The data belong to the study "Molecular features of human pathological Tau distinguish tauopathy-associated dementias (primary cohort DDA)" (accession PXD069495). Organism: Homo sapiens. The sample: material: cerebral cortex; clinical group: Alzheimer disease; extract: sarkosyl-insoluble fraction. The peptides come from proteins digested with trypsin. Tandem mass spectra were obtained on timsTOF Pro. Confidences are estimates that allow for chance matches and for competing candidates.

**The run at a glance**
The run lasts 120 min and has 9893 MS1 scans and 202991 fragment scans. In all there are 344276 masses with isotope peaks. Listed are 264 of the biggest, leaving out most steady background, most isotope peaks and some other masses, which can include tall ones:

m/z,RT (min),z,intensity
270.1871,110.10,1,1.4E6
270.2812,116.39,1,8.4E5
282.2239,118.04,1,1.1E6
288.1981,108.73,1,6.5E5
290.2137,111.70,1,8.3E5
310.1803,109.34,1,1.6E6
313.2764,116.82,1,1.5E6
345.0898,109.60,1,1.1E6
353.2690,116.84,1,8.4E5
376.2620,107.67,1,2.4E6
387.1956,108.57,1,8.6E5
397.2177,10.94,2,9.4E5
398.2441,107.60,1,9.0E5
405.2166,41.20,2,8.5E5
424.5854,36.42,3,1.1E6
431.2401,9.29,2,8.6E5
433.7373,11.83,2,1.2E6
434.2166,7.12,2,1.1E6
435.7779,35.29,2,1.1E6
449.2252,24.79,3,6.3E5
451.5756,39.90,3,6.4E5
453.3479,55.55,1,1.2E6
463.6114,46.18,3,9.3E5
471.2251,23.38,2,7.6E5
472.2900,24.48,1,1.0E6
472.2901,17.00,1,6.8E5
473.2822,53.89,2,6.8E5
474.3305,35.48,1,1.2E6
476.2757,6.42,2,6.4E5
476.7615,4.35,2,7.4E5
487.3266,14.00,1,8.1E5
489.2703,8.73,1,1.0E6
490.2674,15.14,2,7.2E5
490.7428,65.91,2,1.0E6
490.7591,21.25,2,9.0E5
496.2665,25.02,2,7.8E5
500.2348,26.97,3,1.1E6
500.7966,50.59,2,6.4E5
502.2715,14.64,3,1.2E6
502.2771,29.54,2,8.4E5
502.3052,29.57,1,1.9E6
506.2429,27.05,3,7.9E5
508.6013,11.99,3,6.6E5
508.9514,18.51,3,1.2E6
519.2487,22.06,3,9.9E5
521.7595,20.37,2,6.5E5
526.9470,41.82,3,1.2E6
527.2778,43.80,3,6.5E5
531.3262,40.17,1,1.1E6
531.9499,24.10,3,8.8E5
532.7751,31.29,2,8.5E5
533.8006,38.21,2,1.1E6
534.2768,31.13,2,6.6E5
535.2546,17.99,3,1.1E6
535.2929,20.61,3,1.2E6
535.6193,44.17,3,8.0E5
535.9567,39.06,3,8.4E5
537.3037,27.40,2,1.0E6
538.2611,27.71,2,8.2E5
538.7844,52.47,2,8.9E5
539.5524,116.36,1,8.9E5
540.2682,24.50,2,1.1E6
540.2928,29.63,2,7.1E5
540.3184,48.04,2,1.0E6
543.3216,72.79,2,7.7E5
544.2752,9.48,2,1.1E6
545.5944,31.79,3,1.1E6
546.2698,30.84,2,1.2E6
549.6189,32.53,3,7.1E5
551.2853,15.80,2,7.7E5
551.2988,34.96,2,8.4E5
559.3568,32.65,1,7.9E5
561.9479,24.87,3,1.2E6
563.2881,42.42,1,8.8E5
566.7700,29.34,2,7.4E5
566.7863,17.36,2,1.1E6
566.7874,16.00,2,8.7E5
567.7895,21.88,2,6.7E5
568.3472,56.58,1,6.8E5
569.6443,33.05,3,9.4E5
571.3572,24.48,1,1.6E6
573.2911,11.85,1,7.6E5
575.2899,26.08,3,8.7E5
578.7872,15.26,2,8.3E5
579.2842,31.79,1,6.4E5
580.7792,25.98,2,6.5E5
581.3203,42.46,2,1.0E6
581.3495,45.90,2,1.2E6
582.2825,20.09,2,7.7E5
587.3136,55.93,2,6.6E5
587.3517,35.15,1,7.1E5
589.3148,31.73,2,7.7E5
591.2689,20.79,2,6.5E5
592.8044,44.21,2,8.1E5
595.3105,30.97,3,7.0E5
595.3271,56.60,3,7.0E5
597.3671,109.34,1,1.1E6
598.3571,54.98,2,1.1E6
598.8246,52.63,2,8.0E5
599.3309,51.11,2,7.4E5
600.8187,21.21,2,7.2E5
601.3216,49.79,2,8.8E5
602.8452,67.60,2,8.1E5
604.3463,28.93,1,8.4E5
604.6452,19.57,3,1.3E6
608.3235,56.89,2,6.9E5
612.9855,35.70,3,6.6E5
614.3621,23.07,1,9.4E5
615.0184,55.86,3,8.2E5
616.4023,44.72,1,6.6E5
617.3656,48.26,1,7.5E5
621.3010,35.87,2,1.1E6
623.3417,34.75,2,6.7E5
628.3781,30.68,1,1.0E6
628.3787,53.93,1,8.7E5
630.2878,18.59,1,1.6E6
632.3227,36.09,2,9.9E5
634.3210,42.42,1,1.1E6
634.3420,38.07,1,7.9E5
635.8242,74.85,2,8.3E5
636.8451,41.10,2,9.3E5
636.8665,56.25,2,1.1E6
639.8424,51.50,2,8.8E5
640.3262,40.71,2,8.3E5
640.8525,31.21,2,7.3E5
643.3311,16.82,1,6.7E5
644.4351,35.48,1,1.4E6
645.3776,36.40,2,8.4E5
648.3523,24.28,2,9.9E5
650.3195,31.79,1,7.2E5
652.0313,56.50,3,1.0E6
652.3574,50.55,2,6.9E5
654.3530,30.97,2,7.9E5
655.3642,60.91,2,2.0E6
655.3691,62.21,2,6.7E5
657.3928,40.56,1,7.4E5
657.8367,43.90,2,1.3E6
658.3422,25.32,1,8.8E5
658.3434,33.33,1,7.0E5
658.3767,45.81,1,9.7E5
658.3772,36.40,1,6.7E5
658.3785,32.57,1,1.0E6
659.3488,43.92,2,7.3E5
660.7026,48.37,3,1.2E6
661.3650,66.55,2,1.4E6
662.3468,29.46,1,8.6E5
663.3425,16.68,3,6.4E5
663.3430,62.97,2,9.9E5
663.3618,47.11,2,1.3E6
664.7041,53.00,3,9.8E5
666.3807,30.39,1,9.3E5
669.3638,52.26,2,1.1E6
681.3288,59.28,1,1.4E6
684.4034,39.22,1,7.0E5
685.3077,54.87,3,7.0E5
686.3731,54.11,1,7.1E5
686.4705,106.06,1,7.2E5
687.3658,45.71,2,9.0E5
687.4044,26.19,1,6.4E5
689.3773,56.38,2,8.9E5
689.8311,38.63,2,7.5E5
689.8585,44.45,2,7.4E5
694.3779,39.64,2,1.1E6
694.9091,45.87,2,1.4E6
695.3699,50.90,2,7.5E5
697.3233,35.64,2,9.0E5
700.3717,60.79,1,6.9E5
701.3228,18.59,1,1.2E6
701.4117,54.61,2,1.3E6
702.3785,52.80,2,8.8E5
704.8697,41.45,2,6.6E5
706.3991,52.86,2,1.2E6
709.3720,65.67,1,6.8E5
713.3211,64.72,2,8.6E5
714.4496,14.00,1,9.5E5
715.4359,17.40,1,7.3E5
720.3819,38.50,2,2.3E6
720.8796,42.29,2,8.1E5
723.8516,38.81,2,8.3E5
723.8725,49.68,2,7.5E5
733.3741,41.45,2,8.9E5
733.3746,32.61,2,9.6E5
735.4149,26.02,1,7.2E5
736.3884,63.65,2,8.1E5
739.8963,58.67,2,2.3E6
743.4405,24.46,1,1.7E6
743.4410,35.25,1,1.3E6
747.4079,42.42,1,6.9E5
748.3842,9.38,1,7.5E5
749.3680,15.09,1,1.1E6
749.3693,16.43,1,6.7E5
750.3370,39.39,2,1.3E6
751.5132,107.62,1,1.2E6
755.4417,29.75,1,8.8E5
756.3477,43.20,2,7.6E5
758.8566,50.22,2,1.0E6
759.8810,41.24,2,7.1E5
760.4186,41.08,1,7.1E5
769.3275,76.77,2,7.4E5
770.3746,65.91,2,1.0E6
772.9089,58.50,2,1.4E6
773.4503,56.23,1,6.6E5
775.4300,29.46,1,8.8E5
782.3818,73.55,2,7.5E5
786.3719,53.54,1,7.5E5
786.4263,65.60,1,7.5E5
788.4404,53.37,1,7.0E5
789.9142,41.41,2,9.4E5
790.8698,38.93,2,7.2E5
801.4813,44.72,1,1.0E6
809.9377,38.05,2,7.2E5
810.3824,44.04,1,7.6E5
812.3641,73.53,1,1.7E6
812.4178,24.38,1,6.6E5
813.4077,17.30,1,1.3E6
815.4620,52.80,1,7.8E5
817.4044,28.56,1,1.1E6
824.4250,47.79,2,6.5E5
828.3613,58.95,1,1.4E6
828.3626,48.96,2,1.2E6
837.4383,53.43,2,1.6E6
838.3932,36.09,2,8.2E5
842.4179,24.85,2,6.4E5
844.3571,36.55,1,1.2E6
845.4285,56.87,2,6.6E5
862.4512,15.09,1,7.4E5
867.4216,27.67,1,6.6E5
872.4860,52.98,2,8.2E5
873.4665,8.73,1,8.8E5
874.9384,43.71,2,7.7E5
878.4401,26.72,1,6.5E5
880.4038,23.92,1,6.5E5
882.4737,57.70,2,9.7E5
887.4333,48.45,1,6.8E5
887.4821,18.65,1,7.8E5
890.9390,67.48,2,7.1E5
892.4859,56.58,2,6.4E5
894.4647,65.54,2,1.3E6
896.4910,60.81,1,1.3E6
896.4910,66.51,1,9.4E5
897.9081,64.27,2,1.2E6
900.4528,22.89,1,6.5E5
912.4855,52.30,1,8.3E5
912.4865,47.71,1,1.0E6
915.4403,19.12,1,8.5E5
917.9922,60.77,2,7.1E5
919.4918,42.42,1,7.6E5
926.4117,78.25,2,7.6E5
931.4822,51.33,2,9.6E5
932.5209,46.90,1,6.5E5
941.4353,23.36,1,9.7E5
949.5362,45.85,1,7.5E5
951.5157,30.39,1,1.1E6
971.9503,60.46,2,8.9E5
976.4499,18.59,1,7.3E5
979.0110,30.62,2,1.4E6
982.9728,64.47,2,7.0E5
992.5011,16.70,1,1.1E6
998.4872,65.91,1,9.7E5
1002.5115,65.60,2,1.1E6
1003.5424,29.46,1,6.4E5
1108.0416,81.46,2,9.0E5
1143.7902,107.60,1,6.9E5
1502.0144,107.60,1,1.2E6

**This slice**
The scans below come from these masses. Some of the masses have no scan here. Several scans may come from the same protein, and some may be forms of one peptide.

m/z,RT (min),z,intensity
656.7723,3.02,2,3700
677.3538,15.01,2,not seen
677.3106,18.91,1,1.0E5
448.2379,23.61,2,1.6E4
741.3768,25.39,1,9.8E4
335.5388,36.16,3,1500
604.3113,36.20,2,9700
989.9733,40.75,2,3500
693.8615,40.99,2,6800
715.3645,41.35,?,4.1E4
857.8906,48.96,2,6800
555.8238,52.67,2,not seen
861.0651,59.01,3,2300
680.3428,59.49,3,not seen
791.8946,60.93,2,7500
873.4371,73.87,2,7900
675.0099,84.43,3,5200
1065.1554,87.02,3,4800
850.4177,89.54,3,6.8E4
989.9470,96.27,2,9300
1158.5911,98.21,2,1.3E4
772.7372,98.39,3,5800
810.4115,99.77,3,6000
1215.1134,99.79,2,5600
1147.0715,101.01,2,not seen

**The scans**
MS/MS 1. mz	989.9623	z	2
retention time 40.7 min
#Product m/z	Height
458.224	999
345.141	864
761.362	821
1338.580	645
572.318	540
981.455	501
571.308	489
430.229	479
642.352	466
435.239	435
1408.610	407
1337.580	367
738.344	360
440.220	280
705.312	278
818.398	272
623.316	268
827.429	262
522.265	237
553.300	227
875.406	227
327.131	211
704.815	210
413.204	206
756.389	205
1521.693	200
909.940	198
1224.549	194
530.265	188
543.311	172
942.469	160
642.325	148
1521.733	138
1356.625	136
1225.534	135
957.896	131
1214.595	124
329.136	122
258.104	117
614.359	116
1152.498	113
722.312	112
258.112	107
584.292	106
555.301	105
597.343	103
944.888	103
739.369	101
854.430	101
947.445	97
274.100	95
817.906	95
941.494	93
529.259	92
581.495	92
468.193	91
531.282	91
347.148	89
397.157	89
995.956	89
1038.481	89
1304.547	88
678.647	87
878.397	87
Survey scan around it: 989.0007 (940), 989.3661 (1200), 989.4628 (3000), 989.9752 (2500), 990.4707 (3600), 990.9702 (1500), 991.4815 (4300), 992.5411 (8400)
Call: SGEAIIANANYHDTSPYR, probability 99%
From: Adhesion G protein-coupled receptor L3 (ADGRL3, Q9HAR2)
Assignments: 435.24 y3; 522.27 y4; 623.32 y5; 738.34 y6; 875.41 y7; 1038.48 y8; 1152.50 y9; 1337.58 y11; 1408.61 y12; 704.82 y12²⁺; 1521.69 y13; 761.36 y13²⁺; 817.91 y14²⁺; 274.10 b3; 345.14 b4; 458.22 b5; 571.31 b6; 642.35 b7; 756.39 b8; 827.43 b9; 1356.63 b13; 327.13 b4-H2O; 440.22 b5-H2O; 553.30 b6-H2O; 739.37 b8-NH3; 1224.55 b12-NH3; 430.23 a5; 543.31 a6; 981.46 precursor-NH3²⁺; 705.31 y12²⁺ isotope

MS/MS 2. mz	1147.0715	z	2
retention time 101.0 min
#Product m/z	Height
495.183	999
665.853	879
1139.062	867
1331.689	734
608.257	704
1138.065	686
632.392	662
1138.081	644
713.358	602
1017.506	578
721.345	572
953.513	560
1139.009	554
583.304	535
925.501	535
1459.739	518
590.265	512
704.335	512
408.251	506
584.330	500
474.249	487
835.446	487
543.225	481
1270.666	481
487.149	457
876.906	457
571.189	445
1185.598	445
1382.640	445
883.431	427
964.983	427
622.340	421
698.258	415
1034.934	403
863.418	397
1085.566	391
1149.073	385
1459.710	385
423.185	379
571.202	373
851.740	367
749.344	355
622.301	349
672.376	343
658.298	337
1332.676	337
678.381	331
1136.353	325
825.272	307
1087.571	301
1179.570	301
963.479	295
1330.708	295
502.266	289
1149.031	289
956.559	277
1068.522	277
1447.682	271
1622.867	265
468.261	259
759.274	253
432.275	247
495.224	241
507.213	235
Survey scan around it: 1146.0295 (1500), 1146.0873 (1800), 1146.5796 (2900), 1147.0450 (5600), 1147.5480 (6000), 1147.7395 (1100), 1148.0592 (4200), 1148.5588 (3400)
Call: LLC[Trioxidation]ETLLEPGC[Propionamide]QLESLWVK, probability 35%; alternatively another sequence or form, probability 65%
From: Ribonuclease inhibitor (RNH1, P13489), if the peptide is right
Assignments: 632.39 y5; 1330.71 y11; 665.85 y11²⁺; 1459.74 y12; 507.21 b4; 608.26 b5; 721.35 b6; 963.48 b8; 590.27 b5-H2O; 1138.07 precursor-H2O²⁺

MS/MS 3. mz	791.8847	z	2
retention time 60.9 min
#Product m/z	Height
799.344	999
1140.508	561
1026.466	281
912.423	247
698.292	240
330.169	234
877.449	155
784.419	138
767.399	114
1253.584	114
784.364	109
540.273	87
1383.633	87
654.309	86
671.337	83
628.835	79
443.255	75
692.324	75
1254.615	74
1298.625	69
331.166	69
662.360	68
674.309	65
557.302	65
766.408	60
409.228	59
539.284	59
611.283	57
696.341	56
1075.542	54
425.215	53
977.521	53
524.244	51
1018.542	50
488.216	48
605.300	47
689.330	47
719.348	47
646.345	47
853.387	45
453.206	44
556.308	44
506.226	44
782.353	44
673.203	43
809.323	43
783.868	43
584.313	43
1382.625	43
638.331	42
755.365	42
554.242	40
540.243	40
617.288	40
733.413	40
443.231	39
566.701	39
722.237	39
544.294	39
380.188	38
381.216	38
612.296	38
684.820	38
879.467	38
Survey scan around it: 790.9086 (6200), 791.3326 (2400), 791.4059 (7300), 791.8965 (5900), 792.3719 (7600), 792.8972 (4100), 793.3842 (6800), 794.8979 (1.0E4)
Call: SIEINNITC[Propionamide]DSFR, probability 99%
From: Phytanoyl-CoA hydroxylase-interacting protein (PHYHIP, Q92561)
Assignments: 524.24 y4; 698.29 y5; 799.34 y6; 912.42 y7; 1026.47 y8; 1140.51 y9; 1253.58 y10; 1382.63 y11; 330.17 b3; 443.26 b4; 557.30 b5; 671.34 b6; 784.42 b7; 506.23 y4-H2O; 539.28 b5-H2O; 540.27 b5-NH3; 654.31 b6-NH3; 766.41 b7-H2O; 767.40 b7-NH3

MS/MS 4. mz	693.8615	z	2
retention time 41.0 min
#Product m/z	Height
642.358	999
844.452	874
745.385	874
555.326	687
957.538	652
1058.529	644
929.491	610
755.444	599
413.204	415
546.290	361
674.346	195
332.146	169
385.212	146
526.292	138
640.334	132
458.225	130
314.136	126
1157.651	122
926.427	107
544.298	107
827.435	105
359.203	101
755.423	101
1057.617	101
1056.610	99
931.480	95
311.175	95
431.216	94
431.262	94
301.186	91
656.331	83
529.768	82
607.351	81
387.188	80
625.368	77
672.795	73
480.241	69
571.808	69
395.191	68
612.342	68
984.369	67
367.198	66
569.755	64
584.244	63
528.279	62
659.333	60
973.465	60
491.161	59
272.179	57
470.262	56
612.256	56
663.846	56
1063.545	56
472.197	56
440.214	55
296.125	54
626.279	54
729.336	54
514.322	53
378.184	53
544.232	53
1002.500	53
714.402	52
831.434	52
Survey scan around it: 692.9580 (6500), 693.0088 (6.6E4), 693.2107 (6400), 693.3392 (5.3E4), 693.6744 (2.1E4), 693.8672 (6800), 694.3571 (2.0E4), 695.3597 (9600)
Call: AASVEC[Propionamide]ISPVSPR, probability 99%
From: SHC-transforming protein 3 (SHC3, Q92529)
Assignments: 359.20 y3; 555.33 y5; 642.36 y6; 755.44 y7; 929.49 y8; 1058.53 y9; 529.77 y9²⁺; 458.23 b5; 311.18 b4-H2O; 440.21 b5-H2O; 387.19 int(ASVE)

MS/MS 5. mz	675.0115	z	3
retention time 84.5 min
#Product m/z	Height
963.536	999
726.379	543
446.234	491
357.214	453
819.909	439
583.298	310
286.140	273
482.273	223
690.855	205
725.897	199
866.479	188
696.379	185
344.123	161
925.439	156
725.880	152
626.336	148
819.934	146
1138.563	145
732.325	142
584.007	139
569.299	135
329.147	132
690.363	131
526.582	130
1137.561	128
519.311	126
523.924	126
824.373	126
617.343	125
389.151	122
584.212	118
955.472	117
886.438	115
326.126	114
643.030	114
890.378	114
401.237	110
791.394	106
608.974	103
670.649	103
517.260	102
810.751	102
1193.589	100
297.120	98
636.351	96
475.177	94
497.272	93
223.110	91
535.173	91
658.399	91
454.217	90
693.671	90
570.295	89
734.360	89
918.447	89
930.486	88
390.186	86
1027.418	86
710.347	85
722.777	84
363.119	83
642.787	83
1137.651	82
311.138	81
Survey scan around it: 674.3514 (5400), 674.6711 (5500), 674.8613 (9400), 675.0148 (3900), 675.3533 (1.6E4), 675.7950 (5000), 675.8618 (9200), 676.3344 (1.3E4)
Call: LGDVGMAELC[Propionamide]PGLLHPSSR, probability 99%
From: Ribonuclease inhibitor (RNH1, P13489)
Assignments: 446.23 y4; 583.30 y5; 696.38 y6; 866.48 y8; 963.54 y9; 482.27 y9²⁺; 1137.56 y10; 569.30 y10²⁺; 690.36 y12²⁺; 725.88 y13²⁺; 791.39 y14²⁺; 819.91 y15²⁺; 955.47 y18²⁺; 286.14 b3; 886.44 b9; 918.45 y17-NH3²⁺; 329.15 int(GDVG); 389.15 int(GMAE); 1138.56 y10 isotope

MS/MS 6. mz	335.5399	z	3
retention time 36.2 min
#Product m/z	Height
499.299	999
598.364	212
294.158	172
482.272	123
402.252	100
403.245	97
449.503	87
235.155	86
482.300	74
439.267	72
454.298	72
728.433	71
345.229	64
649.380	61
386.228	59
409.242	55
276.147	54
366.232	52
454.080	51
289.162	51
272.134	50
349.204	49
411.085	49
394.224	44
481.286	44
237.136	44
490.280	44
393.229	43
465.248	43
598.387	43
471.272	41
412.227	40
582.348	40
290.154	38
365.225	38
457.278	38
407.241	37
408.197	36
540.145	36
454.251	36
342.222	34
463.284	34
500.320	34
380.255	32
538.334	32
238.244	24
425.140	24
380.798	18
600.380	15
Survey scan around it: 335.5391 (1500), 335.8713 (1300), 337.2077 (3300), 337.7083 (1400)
Call: IGVHVPLGGR, probability 85%; alternatively another sequence or form, probability 15%
From: Sodium-driven chloride bicarbonate exchanger (SLC4A10, Q6U841)
Assignments: 289.16 y3; 402.25 y4; 499.30 y5; 598.36 y6; 407.24 b4; 272.13 y3-NH3; 482.27 y5-NH3; 409.24 y8-NH3²⁺; 237.14 int(VH); 294.16 int(GVH)

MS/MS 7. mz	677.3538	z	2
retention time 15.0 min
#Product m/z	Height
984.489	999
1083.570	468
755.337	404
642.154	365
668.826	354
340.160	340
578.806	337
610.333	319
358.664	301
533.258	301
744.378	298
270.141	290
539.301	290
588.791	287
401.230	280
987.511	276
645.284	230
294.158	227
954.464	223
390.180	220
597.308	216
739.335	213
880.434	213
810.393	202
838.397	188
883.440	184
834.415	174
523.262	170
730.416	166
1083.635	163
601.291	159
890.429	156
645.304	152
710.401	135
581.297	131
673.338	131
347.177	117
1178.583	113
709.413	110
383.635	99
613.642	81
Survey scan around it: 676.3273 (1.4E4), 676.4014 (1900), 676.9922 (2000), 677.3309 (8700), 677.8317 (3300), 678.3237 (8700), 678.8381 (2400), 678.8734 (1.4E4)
Call: AAQVTC[Propionamide]VAASPHK, probability 99%
From: Methylosome protein WDR77 (WDR77, Q9BQA1)
Assignments: 539.30 y5; 610.33 y6; 709.41 y7; 883.44 y8; 984.49 y9; 1083.57 y10; 645.30 b6; 744.38 b7; 597.31 y11-H2O²⁺; 668.83 precursor-NH3²⁺

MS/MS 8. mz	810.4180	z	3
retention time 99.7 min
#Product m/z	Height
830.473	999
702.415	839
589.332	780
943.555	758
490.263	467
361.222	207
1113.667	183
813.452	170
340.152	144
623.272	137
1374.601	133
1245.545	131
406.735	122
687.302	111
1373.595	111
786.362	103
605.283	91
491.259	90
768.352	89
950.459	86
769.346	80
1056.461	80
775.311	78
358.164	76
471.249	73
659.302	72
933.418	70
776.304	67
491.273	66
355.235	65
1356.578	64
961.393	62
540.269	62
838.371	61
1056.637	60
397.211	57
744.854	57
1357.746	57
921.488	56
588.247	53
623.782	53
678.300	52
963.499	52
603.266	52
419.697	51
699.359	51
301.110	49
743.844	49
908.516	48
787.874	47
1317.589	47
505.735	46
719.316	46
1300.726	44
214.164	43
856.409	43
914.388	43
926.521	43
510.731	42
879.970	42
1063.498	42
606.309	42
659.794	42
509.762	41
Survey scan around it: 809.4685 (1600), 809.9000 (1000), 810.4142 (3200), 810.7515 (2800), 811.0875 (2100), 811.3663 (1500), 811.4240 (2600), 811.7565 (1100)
Call: ELDLSNNC[Propionamide]LGDAGILQLVESVR, probability 99%
From: Ribonuclease inhibitor (RNH1, P13489)
Assignments: 361.22 y3; 490.26 y4; 589.33 y5; 702.42 y6; 830.47 y7; 943.56 y8; 1056.64 y9; 1113.67 y10; 358.16 b3; 471.25 b4; 786.36 b7; 1245.55 b11; 1373.60 b13; 813.45 y7-NH3; 406.74 y7-H2O²⁺; 926.52 y8-NH3; 340.15 b3-H2O; 540.27 b5-H2O; 768.35 b7-H2O; 769.35 b7-NH3; 1056.46 b9-NH3; 1356.58 b13-NH3; 355.24 int(ILQ); 1374.60 b13 isotope

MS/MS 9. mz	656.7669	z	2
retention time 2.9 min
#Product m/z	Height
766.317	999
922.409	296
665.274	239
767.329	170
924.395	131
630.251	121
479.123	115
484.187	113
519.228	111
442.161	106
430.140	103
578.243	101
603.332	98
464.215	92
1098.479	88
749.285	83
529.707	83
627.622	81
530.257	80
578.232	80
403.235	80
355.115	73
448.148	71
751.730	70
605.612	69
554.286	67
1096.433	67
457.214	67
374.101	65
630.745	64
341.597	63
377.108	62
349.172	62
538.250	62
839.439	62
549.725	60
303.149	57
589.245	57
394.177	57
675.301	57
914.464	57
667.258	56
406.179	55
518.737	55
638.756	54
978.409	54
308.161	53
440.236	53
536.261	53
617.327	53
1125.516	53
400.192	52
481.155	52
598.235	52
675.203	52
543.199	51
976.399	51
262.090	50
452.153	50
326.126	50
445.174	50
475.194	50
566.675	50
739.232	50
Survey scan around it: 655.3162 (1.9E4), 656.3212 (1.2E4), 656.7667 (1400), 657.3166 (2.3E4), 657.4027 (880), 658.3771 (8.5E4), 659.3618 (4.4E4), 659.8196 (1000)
Call: ESC[Propionamide]GVTSDNC[Propionamide]R, probability 99%
From: Ribonuclease inhibitor (RNH1, P13489)
Assignments: 349.17 y2; 578.23 y4; 665.27 y5; 766.32 y6; 922.41 y8; 1096.43 y9; 448.15 b4; 749.29 y6-NH3; 430.14 b4-H2O; 630.25 b6-H2O

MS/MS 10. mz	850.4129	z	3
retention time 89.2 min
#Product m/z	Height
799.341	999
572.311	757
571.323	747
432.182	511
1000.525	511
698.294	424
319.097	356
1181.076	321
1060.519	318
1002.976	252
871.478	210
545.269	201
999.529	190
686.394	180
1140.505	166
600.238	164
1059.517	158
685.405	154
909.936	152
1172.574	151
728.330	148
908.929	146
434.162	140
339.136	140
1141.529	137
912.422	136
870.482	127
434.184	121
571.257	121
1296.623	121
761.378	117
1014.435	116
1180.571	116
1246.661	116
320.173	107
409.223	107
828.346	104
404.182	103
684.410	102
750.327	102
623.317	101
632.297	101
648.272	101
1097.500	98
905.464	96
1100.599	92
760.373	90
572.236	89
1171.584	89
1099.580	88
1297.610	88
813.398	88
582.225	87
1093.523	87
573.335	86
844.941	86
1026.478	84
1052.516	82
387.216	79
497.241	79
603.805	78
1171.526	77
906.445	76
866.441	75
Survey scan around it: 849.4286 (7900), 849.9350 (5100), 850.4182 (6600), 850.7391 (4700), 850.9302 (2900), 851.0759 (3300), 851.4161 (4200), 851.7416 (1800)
Relative to scan 3, the neutral mass is about 966.46 Da heavier. Recurring here: that scan's y5, y6, y7, y8 and y9. Moved by the same mass: scan 3's b3 to 1296.62 (b11 here).
Call: [Acetyl]-M[Oxidation]ELLSTPHSIEINNITC[Propionamide]DSFR, probability 99%
From: Phytanoyl-CoA hydroxylase-interacting protein (PHYHIP, Q92561)
Assignments: 409.22 y3; 698.29 y5; 799.34 y6; 912.42 y7; 1026.48 y8; 1140.51 y9; 908.93 y15²⁺; 1002.98 y17²⁺; 1059.52 y18²⁺; 1180.57 y20²⁺; 319.10 b2; 432.18 b3; 545.27 b4; 632.30 b5; 1296.62 b11; 1171.58 y20-H2O²⁺; 404.18 a3; 1181.08 y20²⁺ isotope

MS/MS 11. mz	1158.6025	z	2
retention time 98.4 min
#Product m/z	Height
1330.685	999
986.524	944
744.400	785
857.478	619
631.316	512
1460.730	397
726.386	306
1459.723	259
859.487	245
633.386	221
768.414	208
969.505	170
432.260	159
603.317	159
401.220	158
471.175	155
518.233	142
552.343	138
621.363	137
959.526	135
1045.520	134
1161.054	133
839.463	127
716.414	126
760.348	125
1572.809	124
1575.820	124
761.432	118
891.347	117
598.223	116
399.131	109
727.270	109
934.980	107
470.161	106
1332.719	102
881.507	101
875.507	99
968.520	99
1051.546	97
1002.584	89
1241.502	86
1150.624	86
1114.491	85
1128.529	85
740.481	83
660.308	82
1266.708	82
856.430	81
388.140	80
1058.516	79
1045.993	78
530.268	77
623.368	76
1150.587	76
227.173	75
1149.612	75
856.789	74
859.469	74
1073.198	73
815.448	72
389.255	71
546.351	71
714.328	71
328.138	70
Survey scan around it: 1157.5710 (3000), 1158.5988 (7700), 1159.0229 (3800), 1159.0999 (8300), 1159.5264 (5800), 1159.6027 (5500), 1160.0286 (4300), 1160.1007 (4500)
Call: LLC[Propionamide]ETLLEPGC[Propionamide]QLESLWVK, probability 99%
From: Ribonuclease inhibitor (RNH1, P13489)
Assignments: 432.26 y3; 761.43 y6; 1330.69 y11; 1459.72 y12; 1572.81 y13; 1045.52 y17²⁺; 227.17 b2; 401.22 b3; 530.27 b4; 631.32 b5; 744.40 b6; 857.48 b7; 986.52 b8; 726.39 b6-H2O; 839.46 b7-H2O; 968.52 b8-H2O; 603.32 a5; 1149.61 precursor-H2O²⁺; 1460.73 y12 isotope

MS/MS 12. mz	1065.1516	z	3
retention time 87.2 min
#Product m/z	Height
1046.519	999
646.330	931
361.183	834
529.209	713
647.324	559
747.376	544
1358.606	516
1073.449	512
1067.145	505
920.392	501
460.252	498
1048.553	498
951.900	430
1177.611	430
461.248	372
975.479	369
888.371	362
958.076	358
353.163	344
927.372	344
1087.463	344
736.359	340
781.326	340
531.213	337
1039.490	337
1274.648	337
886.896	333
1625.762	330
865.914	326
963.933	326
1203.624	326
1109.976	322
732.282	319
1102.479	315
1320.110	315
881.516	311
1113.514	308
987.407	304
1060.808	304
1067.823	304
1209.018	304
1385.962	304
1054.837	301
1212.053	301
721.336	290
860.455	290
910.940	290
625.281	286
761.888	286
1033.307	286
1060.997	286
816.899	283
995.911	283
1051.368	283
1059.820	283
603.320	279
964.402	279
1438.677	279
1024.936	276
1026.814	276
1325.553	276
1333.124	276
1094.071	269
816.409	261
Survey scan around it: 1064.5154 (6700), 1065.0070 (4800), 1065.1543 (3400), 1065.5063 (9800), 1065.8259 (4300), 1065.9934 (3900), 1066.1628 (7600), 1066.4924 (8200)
Call: DPC[Propionamide]AAPNEGFC[Propionamide]SAGVQ[Deamidated]TEAGVADLTWVGER, probability 30%; alternatively DPC[Propionamide]AAPNEGFC[Propionamide]SAGVQTEAGVADLTWVGER at M+1, probability 15%; alternatively DPC[Propionamide]AAPN[Deamidated]EGFC[Propionamide]SAGVQTEAGVADLTWVGER, probability 5%; alternatively another sequence or form, probability 50%
From: Methylosome protein WDR77 (WDR77, Q9BQA1), if the peptide is right
Assignments (top candidate): 361.18 y3; 460.25 y4; 646.33 y5; 747.38 y6; 860.46 y7; 975.48 y8; 1046.52 y9; 816.90 y15²⁺; 1061.00 y20²⁺; 1333.12 y25²⁺; 529.21 b5; 1073.45 b10

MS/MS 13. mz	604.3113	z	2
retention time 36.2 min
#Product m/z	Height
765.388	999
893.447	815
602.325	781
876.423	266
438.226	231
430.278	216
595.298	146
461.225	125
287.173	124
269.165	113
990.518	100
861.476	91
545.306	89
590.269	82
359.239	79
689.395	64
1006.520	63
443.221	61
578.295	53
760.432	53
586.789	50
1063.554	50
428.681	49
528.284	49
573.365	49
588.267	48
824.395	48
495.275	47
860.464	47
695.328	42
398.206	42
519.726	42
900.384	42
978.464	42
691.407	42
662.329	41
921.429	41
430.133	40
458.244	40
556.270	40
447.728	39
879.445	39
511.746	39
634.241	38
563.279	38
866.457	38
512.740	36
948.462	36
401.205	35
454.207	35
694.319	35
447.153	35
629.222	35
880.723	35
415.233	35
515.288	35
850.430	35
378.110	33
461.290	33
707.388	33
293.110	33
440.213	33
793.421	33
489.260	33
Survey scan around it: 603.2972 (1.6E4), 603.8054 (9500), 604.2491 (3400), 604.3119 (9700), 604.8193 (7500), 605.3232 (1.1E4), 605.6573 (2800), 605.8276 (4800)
Call: GSGIQYGDAALR, probability 99%
From: Ras-related protein Rab-4A (RAB4A, P20338)
Assignments: 359.24 y3; 430.28 y4; 545.31 y5; 602.33 y6; 765.39 y7; 893.45 y8; 1006.52 y9; 1063.55 y10; 443.22 b5; 528.28 y5-NH3; 876.42 y8-NH3; 438.23 y8-H2O²⁺; 588.27 b6-H2O; 595.30 precursor-H2O²⁺

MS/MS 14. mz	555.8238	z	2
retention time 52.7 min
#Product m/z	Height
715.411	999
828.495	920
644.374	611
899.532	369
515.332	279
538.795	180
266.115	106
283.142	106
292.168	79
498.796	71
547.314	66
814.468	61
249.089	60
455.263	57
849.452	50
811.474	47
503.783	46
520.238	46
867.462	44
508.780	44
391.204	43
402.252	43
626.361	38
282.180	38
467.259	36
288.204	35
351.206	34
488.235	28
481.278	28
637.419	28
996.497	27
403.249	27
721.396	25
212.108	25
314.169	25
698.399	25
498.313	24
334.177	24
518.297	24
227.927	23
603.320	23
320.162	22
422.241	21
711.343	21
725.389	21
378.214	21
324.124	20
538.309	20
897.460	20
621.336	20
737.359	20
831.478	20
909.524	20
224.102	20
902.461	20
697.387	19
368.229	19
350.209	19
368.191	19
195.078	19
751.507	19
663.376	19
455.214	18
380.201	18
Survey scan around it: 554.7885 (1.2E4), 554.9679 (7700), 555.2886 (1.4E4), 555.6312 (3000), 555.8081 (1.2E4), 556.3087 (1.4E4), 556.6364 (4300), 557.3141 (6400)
Call: NPALAELNLR, probability 99%
From: Ribonuclease inhibitor (RNH1, P13489)
Assignments: 288.20 y2; 515.33 y4; 644.37 y5; 715.41 y6; 828.50 y7; 899.53 y8; 498.80 y9²⁺; 283.14 b3; 467.26 b5; 626.36 y5-H2O; 811.47 y7-NH3; 195.08 b2-NH3; 266.12 b3-NH3; 378.21 b4-H2O; 282.18 int(PAL); 314.17 int(LAE)

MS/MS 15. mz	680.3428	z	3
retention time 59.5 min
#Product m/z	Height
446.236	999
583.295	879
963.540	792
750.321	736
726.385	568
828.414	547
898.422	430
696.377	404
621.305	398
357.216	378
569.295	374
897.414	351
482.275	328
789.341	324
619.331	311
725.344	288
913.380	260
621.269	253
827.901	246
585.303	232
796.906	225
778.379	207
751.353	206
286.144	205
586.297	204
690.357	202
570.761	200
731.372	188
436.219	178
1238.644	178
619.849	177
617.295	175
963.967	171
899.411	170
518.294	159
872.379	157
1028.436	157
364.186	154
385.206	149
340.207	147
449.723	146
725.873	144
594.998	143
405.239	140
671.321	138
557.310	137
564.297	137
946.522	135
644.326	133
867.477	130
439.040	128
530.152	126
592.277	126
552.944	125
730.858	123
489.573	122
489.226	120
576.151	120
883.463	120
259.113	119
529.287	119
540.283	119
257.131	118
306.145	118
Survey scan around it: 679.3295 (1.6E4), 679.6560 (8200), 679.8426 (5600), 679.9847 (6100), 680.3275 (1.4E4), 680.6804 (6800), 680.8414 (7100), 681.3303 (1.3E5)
Relative to scan 5, the neutral mass is about 15.99 Da heavier. Shared peaks include that scan's y4, y5, y6, y9, y9²⁺, y10²⁺, y12²⁺ and y13²⁺. Shifted by that mass, divided by the ion's charge: that scan's y15²⁺ to 827.90.
Call: LGDVGM[Oxidation]AELC[Propionamide]PGLLHPSSR, probability 99%
From: Ribonuclease inhibitor (RNH1, P13489)
Assignments: 446.24 y4; 583.30 y5; 696.38 y6; 405.24 y7²⁺; 963.54 y9; 482.28 y9²⁺; 569.30 y10²⁺; 690.36 y12²⁺; 725.87 y13²⁺; 827.90 y15²⁺; 286.14 b3; 385.21 b4; 789.34 b8; 946.52 y9-NH3; 725.34 b8-CH4SO; 357.22 a4

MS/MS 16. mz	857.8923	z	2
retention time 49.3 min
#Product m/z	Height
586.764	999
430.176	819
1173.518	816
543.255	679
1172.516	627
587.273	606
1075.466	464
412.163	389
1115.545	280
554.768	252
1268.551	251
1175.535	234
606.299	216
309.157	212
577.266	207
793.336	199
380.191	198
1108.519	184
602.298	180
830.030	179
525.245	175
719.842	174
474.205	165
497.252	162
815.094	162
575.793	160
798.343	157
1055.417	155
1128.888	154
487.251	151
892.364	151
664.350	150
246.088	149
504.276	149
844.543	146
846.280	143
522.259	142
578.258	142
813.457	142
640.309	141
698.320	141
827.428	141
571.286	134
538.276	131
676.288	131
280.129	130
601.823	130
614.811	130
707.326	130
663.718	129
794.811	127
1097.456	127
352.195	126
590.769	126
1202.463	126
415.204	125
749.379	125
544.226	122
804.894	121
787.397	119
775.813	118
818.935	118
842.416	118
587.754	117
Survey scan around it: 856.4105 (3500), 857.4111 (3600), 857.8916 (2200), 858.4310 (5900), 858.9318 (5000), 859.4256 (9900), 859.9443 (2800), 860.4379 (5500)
Call: EWNLPPNAPAC[Propionamide]M[Oxidation]ER, probability 90%
From: Methylosome protein WDR77 (WDR77, Q9BQA1)
Assignments: 793.34 y6; 1075.47 y9; 1172.52 y10; 586.76 y10²⁺; 430.18 b3; 543.26 b4; 640.31 b5; 1108.52 y10-CH4SO; 554.77 y10-CH4SO²⁺; 578.26 y10-NH3²⁺; 412.16 b3-H2O; 525.25 b4-H2O; 309.16 int(PPN); 380.19 int(PPNA); 1173.52 y10 isotope

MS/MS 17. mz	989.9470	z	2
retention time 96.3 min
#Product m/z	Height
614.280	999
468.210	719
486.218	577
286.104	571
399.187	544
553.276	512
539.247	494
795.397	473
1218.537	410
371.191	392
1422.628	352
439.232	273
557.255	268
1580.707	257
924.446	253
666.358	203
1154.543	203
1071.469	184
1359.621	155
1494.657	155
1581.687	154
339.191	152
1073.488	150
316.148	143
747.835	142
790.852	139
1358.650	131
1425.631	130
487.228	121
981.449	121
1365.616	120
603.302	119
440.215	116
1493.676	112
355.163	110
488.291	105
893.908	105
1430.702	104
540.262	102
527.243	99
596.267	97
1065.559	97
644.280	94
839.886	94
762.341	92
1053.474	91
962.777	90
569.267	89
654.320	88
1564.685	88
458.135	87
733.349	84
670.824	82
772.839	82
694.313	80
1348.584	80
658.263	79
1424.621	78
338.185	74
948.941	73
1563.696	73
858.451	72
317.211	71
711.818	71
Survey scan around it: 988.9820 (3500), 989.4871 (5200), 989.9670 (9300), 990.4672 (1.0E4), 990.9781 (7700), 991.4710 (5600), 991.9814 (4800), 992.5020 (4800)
Call: [Acetyl]-AGDLSAGFFM[Oxidation]EELNTYR, probability 99%
From: Interferon-induced, double-stranded RNA-activated protein kinase (EIF2AK2, P19525)
Assignments: 338.19 y2; 439.23 y3; 553.28 y4; 666.36 y5; 795.40 y6; 924.45 y7; 1071.47 y8; 1218.54 y9; 1365.62 y10; 1422.63 y11; 711.82 y11²⁺; 1493.68 y12; 1580.71 y13; 790.85 y13²⁺; 286.10 b3; 399.19 b4; 486.22 b5; 557.26 b6; 614.28 b7; 1053.47 y8-H2O; 527.24 y8-H2O²⁺; 1154.54 y9-CH4SO; 1348.58 y10-NH3; 1563.70 y13-NH3; 468.21 b5-H2O; 539.25 b6-H2O; 596.27 b7-H2O; 371.19 a4; 981.45 precursor-NH3²⁺; 316.15 int(DLS)

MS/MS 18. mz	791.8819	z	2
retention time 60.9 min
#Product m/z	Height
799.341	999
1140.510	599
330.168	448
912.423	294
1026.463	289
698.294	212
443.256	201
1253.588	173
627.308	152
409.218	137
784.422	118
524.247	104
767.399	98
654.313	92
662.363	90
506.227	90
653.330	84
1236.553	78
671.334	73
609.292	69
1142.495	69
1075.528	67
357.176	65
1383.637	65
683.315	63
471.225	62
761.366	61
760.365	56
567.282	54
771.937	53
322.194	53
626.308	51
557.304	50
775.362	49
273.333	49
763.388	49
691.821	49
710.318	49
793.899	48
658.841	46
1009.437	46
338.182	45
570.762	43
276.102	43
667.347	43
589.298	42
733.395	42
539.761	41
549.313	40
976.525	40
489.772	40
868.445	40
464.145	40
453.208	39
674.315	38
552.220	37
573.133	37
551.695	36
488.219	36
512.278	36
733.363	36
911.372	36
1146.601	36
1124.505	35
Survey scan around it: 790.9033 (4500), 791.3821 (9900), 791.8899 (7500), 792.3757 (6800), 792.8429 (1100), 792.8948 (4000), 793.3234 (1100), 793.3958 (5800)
Same precursor as scan 3 and at about the same time. Shared peaks include that scan's b7, y4, y5, y6, y7, y8, y9 and y10.
Call: SIEINNITC[Propionamide]DSFR, probability 99%
From: Phytanoyl-CoA hydroxylase-interacting protein (PHYHIP, Q92561)
Assignments: 409.22 y3; 524.25 y4; 698.29 y5; 799.34 y6; 912.42 y7; 1026.46 y8; 1140.51 y9; 570.76 y9²⁺; 1253.59 y10; 627.31 y10²⁺; 691.82 y11²⁺; 330.17 b3; 443.26 b4; 671.33 b6; 784.42 b7; 506.23 y4-H2O; 1009.44 y8-NH3; 1236.55 y10-NH3; 683.32 y11-NH3²⁺; 653.33 b6-H2O; 654.31 b6-NH3; 767.40 b7-NH3; 868.45 b8-NH3; 276.10 int(TC[Propionamide]); 357.18 int(EIN)

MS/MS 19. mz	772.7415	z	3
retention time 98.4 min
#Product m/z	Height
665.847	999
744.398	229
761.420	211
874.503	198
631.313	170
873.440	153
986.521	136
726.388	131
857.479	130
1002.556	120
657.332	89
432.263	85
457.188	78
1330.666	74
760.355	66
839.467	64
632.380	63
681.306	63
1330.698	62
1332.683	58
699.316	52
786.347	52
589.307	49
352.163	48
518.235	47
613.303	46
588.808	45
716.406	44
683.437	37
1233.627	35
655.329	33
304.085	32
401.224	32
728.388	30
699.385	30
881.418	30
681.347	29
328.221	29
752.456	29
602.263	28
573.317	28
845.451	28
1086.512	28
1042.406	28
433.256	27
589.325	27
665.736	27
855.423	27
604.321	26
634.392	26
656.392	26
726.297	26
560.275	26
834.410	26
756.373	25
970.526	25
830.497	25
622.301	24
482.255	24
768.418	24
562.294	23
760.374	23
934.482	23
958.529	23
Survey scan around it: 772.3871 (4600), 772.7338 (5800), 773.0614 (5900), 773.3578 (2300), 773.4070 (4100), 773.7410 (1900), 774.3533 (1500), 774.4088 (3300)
Same neutral mass as scan 11, in a different charge state and at about the same time. The peaks in common include scan 11's b3, b5, b6, b7, b8, y3, y6 and y11.
Call: LLC[Propionamide]ETLLEPGC[Propionamide]QLESLWVK, probability 99%
From: Ribonuclease inhibitor (RNH1, P13489)
Assignments: 432.26 y3; 632.38 y5; 761.42 y6; 874.50 y7; 1002.56 y8; 588.81 y9²⁺; 1233.63 y10; 1330.70 y11; 665.85 y11²⁺; 401.22 b3; 631.31 b5; 744.40 b6; 857.48 b7; 986.52 b8; 657.33 y11-NH3²⁺; 613.30 b5-H2O; 726.39 b6-H2O; 839.47 b7-H2O; 716.41 a6; 958.53 a8; 328.22 int(TLL); 457.19 int(PGC[Propionamide]Q); 699.32 int(PGC[Propionamide]QLE); 589.31 y9²⁺ isotope

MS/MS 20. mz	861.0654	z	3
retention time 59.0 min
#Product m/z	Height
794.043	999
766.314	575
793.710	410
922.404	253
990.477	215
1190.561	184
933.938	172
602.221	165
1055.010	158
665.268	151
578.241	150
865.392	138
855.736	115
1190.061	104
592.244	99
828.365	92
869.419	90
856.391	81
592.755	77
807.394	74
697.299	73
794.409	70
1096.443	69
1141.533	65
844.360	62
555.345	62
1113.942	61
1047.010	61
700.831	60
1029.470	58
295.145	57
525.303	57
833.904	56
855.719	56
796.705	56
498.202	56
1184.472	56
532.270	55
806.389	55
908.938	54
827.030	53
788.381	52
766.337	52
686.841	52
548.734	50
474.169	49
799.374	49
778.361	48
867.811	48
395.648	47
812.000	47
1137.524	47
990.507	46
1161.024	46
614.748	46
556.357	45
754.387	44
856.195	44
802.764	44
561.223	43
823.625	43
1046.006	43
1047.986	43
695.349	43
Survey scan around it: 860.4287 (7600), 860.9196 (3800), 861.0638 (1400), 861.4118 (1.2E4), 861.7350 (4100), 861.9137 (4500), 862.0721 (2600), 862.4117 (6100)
Compared with scan 9, the neutral mass is about 1268.66 Da heavier. Shared peaks include that scan's y4, y5, y6, y8 and y9.
Call: DSPC[Propionamide]QLEALKLESC[Propionamide]GVTSDNC[Propionamide]R, probability 99%
From: Ribonuclease inhibitor (RNH1, P13489)
Assignments: 578.24 y4; 665.27 y5; 766.31 y6; 865.39 y7; 922.40 y8; 1096.44 y9; 548.73 y9²⁺; 592.24 y10²⁺; 833.90 y14²⁺; 869.42 y15²⁺; 933.94 y16²⁺; 990.48 y17²⁺; 1141.53 y19²⁺; 1190.06 y20²⁺; 793.71 y20³⁺; 474.17 b4; 602.22 b5; 844.36 b7; 1046.01 y18-NH3²⁺; 697.30 b6-H2O; 794.04 y20³⁺ isotope; 1190.56 y20²⁺ isotope

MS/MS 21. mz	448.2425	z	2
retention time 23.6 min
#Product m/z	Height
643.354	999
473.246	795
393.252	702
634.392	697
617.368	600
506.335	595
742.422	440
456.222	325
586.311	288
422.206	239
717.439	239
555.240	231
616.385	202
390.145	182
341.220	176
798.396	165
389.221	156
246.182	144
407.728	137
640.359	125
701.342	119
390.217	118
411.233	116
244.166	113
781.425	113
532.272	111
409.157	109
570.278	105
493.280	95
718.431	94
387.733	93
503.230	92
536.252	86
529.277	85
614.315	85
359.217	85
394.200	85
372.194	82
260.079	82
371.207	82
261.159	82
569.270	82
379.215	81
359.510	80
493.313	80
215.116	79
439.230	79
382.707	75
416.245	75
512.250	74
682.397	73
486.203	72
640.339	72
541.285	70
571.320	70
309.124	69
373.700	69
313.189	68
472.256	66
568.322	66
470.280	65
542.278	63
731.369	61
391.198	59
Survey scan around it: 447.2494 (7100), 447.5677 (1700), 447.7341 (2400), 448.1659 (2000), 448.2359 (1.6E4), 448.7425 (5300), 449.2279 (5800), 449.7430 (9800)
Call: GGM[Oxidation]QIFVK, probability 99%
From: Polyubiquitin-C (UBC, P0CG48) (or a close relative)
Assignments: 246.18 y2; 393.25 y3; 506.34 y4; 634.39 y5; 781.43 y6; 390.15 b4; 503.23 b5; 617.37 y5-NH3; 382.71 y6-NH3²⁺; 486.20 b5-NH3; 439.23 precursor-H2O²⁺; 389.22 int(QIF); 536.25 int(M[Oxidation]QIF)

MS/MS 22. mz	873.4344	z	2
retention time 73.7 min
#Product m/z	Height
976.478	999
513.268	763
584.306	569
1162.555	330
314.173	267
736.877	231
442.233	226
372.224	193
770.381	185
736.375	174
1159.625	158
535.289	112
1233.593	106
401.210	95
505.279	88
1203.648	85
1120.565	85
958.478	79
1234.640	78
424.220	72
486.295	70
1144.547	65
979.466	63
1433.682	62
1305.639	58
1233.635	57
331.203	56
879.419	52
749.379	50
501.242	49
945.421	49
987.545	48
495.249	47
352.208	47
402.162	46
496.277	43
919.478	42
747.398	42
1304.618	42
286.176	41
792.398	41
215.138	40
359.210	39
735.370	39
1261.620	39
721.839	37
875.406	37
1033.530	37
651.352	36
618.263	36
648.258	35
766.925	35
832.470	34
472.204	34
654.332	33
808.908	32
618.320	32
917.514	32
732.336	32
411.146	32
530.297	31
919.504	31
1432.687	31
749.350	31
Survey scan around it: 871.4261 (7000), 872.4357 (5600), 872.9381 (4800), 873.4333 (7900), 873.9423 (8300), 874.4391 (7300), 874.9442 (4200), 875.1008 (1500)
Call: [Acetyl]-SAIQAAWPSGTEC[Propionamide]IAK, probability 99%
From: Tyrosine-protein kinase CSK (CSK, P41240)
Assignments: 505.28 y4; 735.37 y6; 792.40 y7; 879.42 y8; 976.48 y9; 1162.56 y10; 1233.59 y11; 1304.62 y12; 1432.69 y13; 808.91 y15²⁺; 314.17 b3; 442.23 b4; 513.27 b5; 584.31 b6; 770.38 b7; 958.48 y9-H2O; 1144.55 y10-H2O; 424.22 b4-H2O; 495.25 b5-H2O; 286.18 a3; 472.20 int(PSGTE)

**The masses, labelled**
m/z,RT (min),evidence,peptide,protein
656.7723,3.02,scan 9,ESC[Propionamide]GVTSDNC[Propionamide]R,RNH1
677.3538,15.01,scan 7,AAQVTC[Propionamide]VAASPHK,WDR77
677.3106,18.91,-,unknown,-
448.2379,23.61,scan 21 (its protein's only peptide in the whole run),GGM[Oxidation]QIFVK,UBC (or a close relative) (rests on one peptide)
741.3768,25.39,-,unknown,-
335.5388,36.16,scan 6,IGVHVPLGGR,SLC4A10
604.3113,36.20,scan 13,GSGIQYGDAALR,RAB4A
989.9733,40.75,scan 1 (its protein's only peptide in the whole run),SGEAIIANANYHDTSPYR,ADGRL3 (rests on one peptide)
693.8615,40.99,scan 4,AASVEC[Propionamide]ISPVSPR,SHC3
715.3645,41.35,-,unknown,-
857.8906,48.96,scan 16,EWNLPPNAPAC[Propionamide]M[Oxidation]ER,WDR77
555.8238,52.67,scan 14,NPALAELNLR,RNH1
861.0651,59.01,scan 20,DSPC[Propionamide]QLEALKLESC[Propionamide]GVTSDNC[Propionamide]R,RNH1
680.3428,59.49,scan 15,LGDVGM[Oxidation]AELC[Propionamide]PGLLHPSSR,RNH1
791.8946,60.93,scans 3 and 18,SIEINNITC[Propionamide]DSFR,PHYHIP
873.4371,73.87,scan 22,[Acetyl]-SAIQAAWPSGTEC[Propionamide]IAK,CSK
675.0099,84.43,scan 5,LGDVGMAELC[Propionamide]PGLLHPSSR,RNH1
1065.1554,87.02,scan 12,DPC[Propionamide]AAPNEGFC[Propionamide]SAGVQ[Deamidated]TEAGVADLTWVGER (only a guess),"WDR77, if the peptide is right"
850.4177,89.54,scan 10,[Acetyl]-M[Oxidation]ELLSTPHSIEINNITC[Propionamide]DSFR,PHYHIP
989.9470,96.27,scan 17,[Acetyl]-AGDLSAGFFM[Oxidation]EELNTYR,EIF2AK2
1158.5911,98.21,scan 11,LLC[Propionamide]ETLLEPGC[Propionamide]QLESLWVK,RNH1
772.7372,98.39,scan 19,LLC[Propionamide]ETLLEPGC[Propionamide]QLESLWVK,RNH1
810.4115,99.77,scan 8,ELDLSNNC[Propionamide]LGDAGILQLVESVR,RNH1
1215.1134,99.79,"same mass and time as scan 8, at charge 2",ELDLSNNC[Propionamide]LGDAGILQLVESVR,RNH1
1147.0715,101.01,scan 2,LLC[Trioxidation]ETLLEPGC[Propionamide]QLESLWVK (only a guess),"RNH1, if the peptide is right"

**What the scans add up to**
- Scans 3, 10 and 18: 2 peptides of Phytanoyl-CoA hydroxylase-interacting protein (PHYHIP, Q92561). These scans cover residues 1-21 of its 330 residues.
- Scans 5, 8, 9, 11, 14, 15, 19 and 20: 6 peptides of Ribonuclease inhibitor (RNH1, P13489). These scans cover residues 55-64, 196-217, 239-257, 303-321 and 402-423 of its 461 residues. Scan 2 may belong here too.
- Scans 7 and 16: 2 peptides of Methylosome protein WDR77 (WDR77, Q9BQA1). These scans cover residues 16-29 and 167-179 of its 342 residues. Scan 12 may belong here too.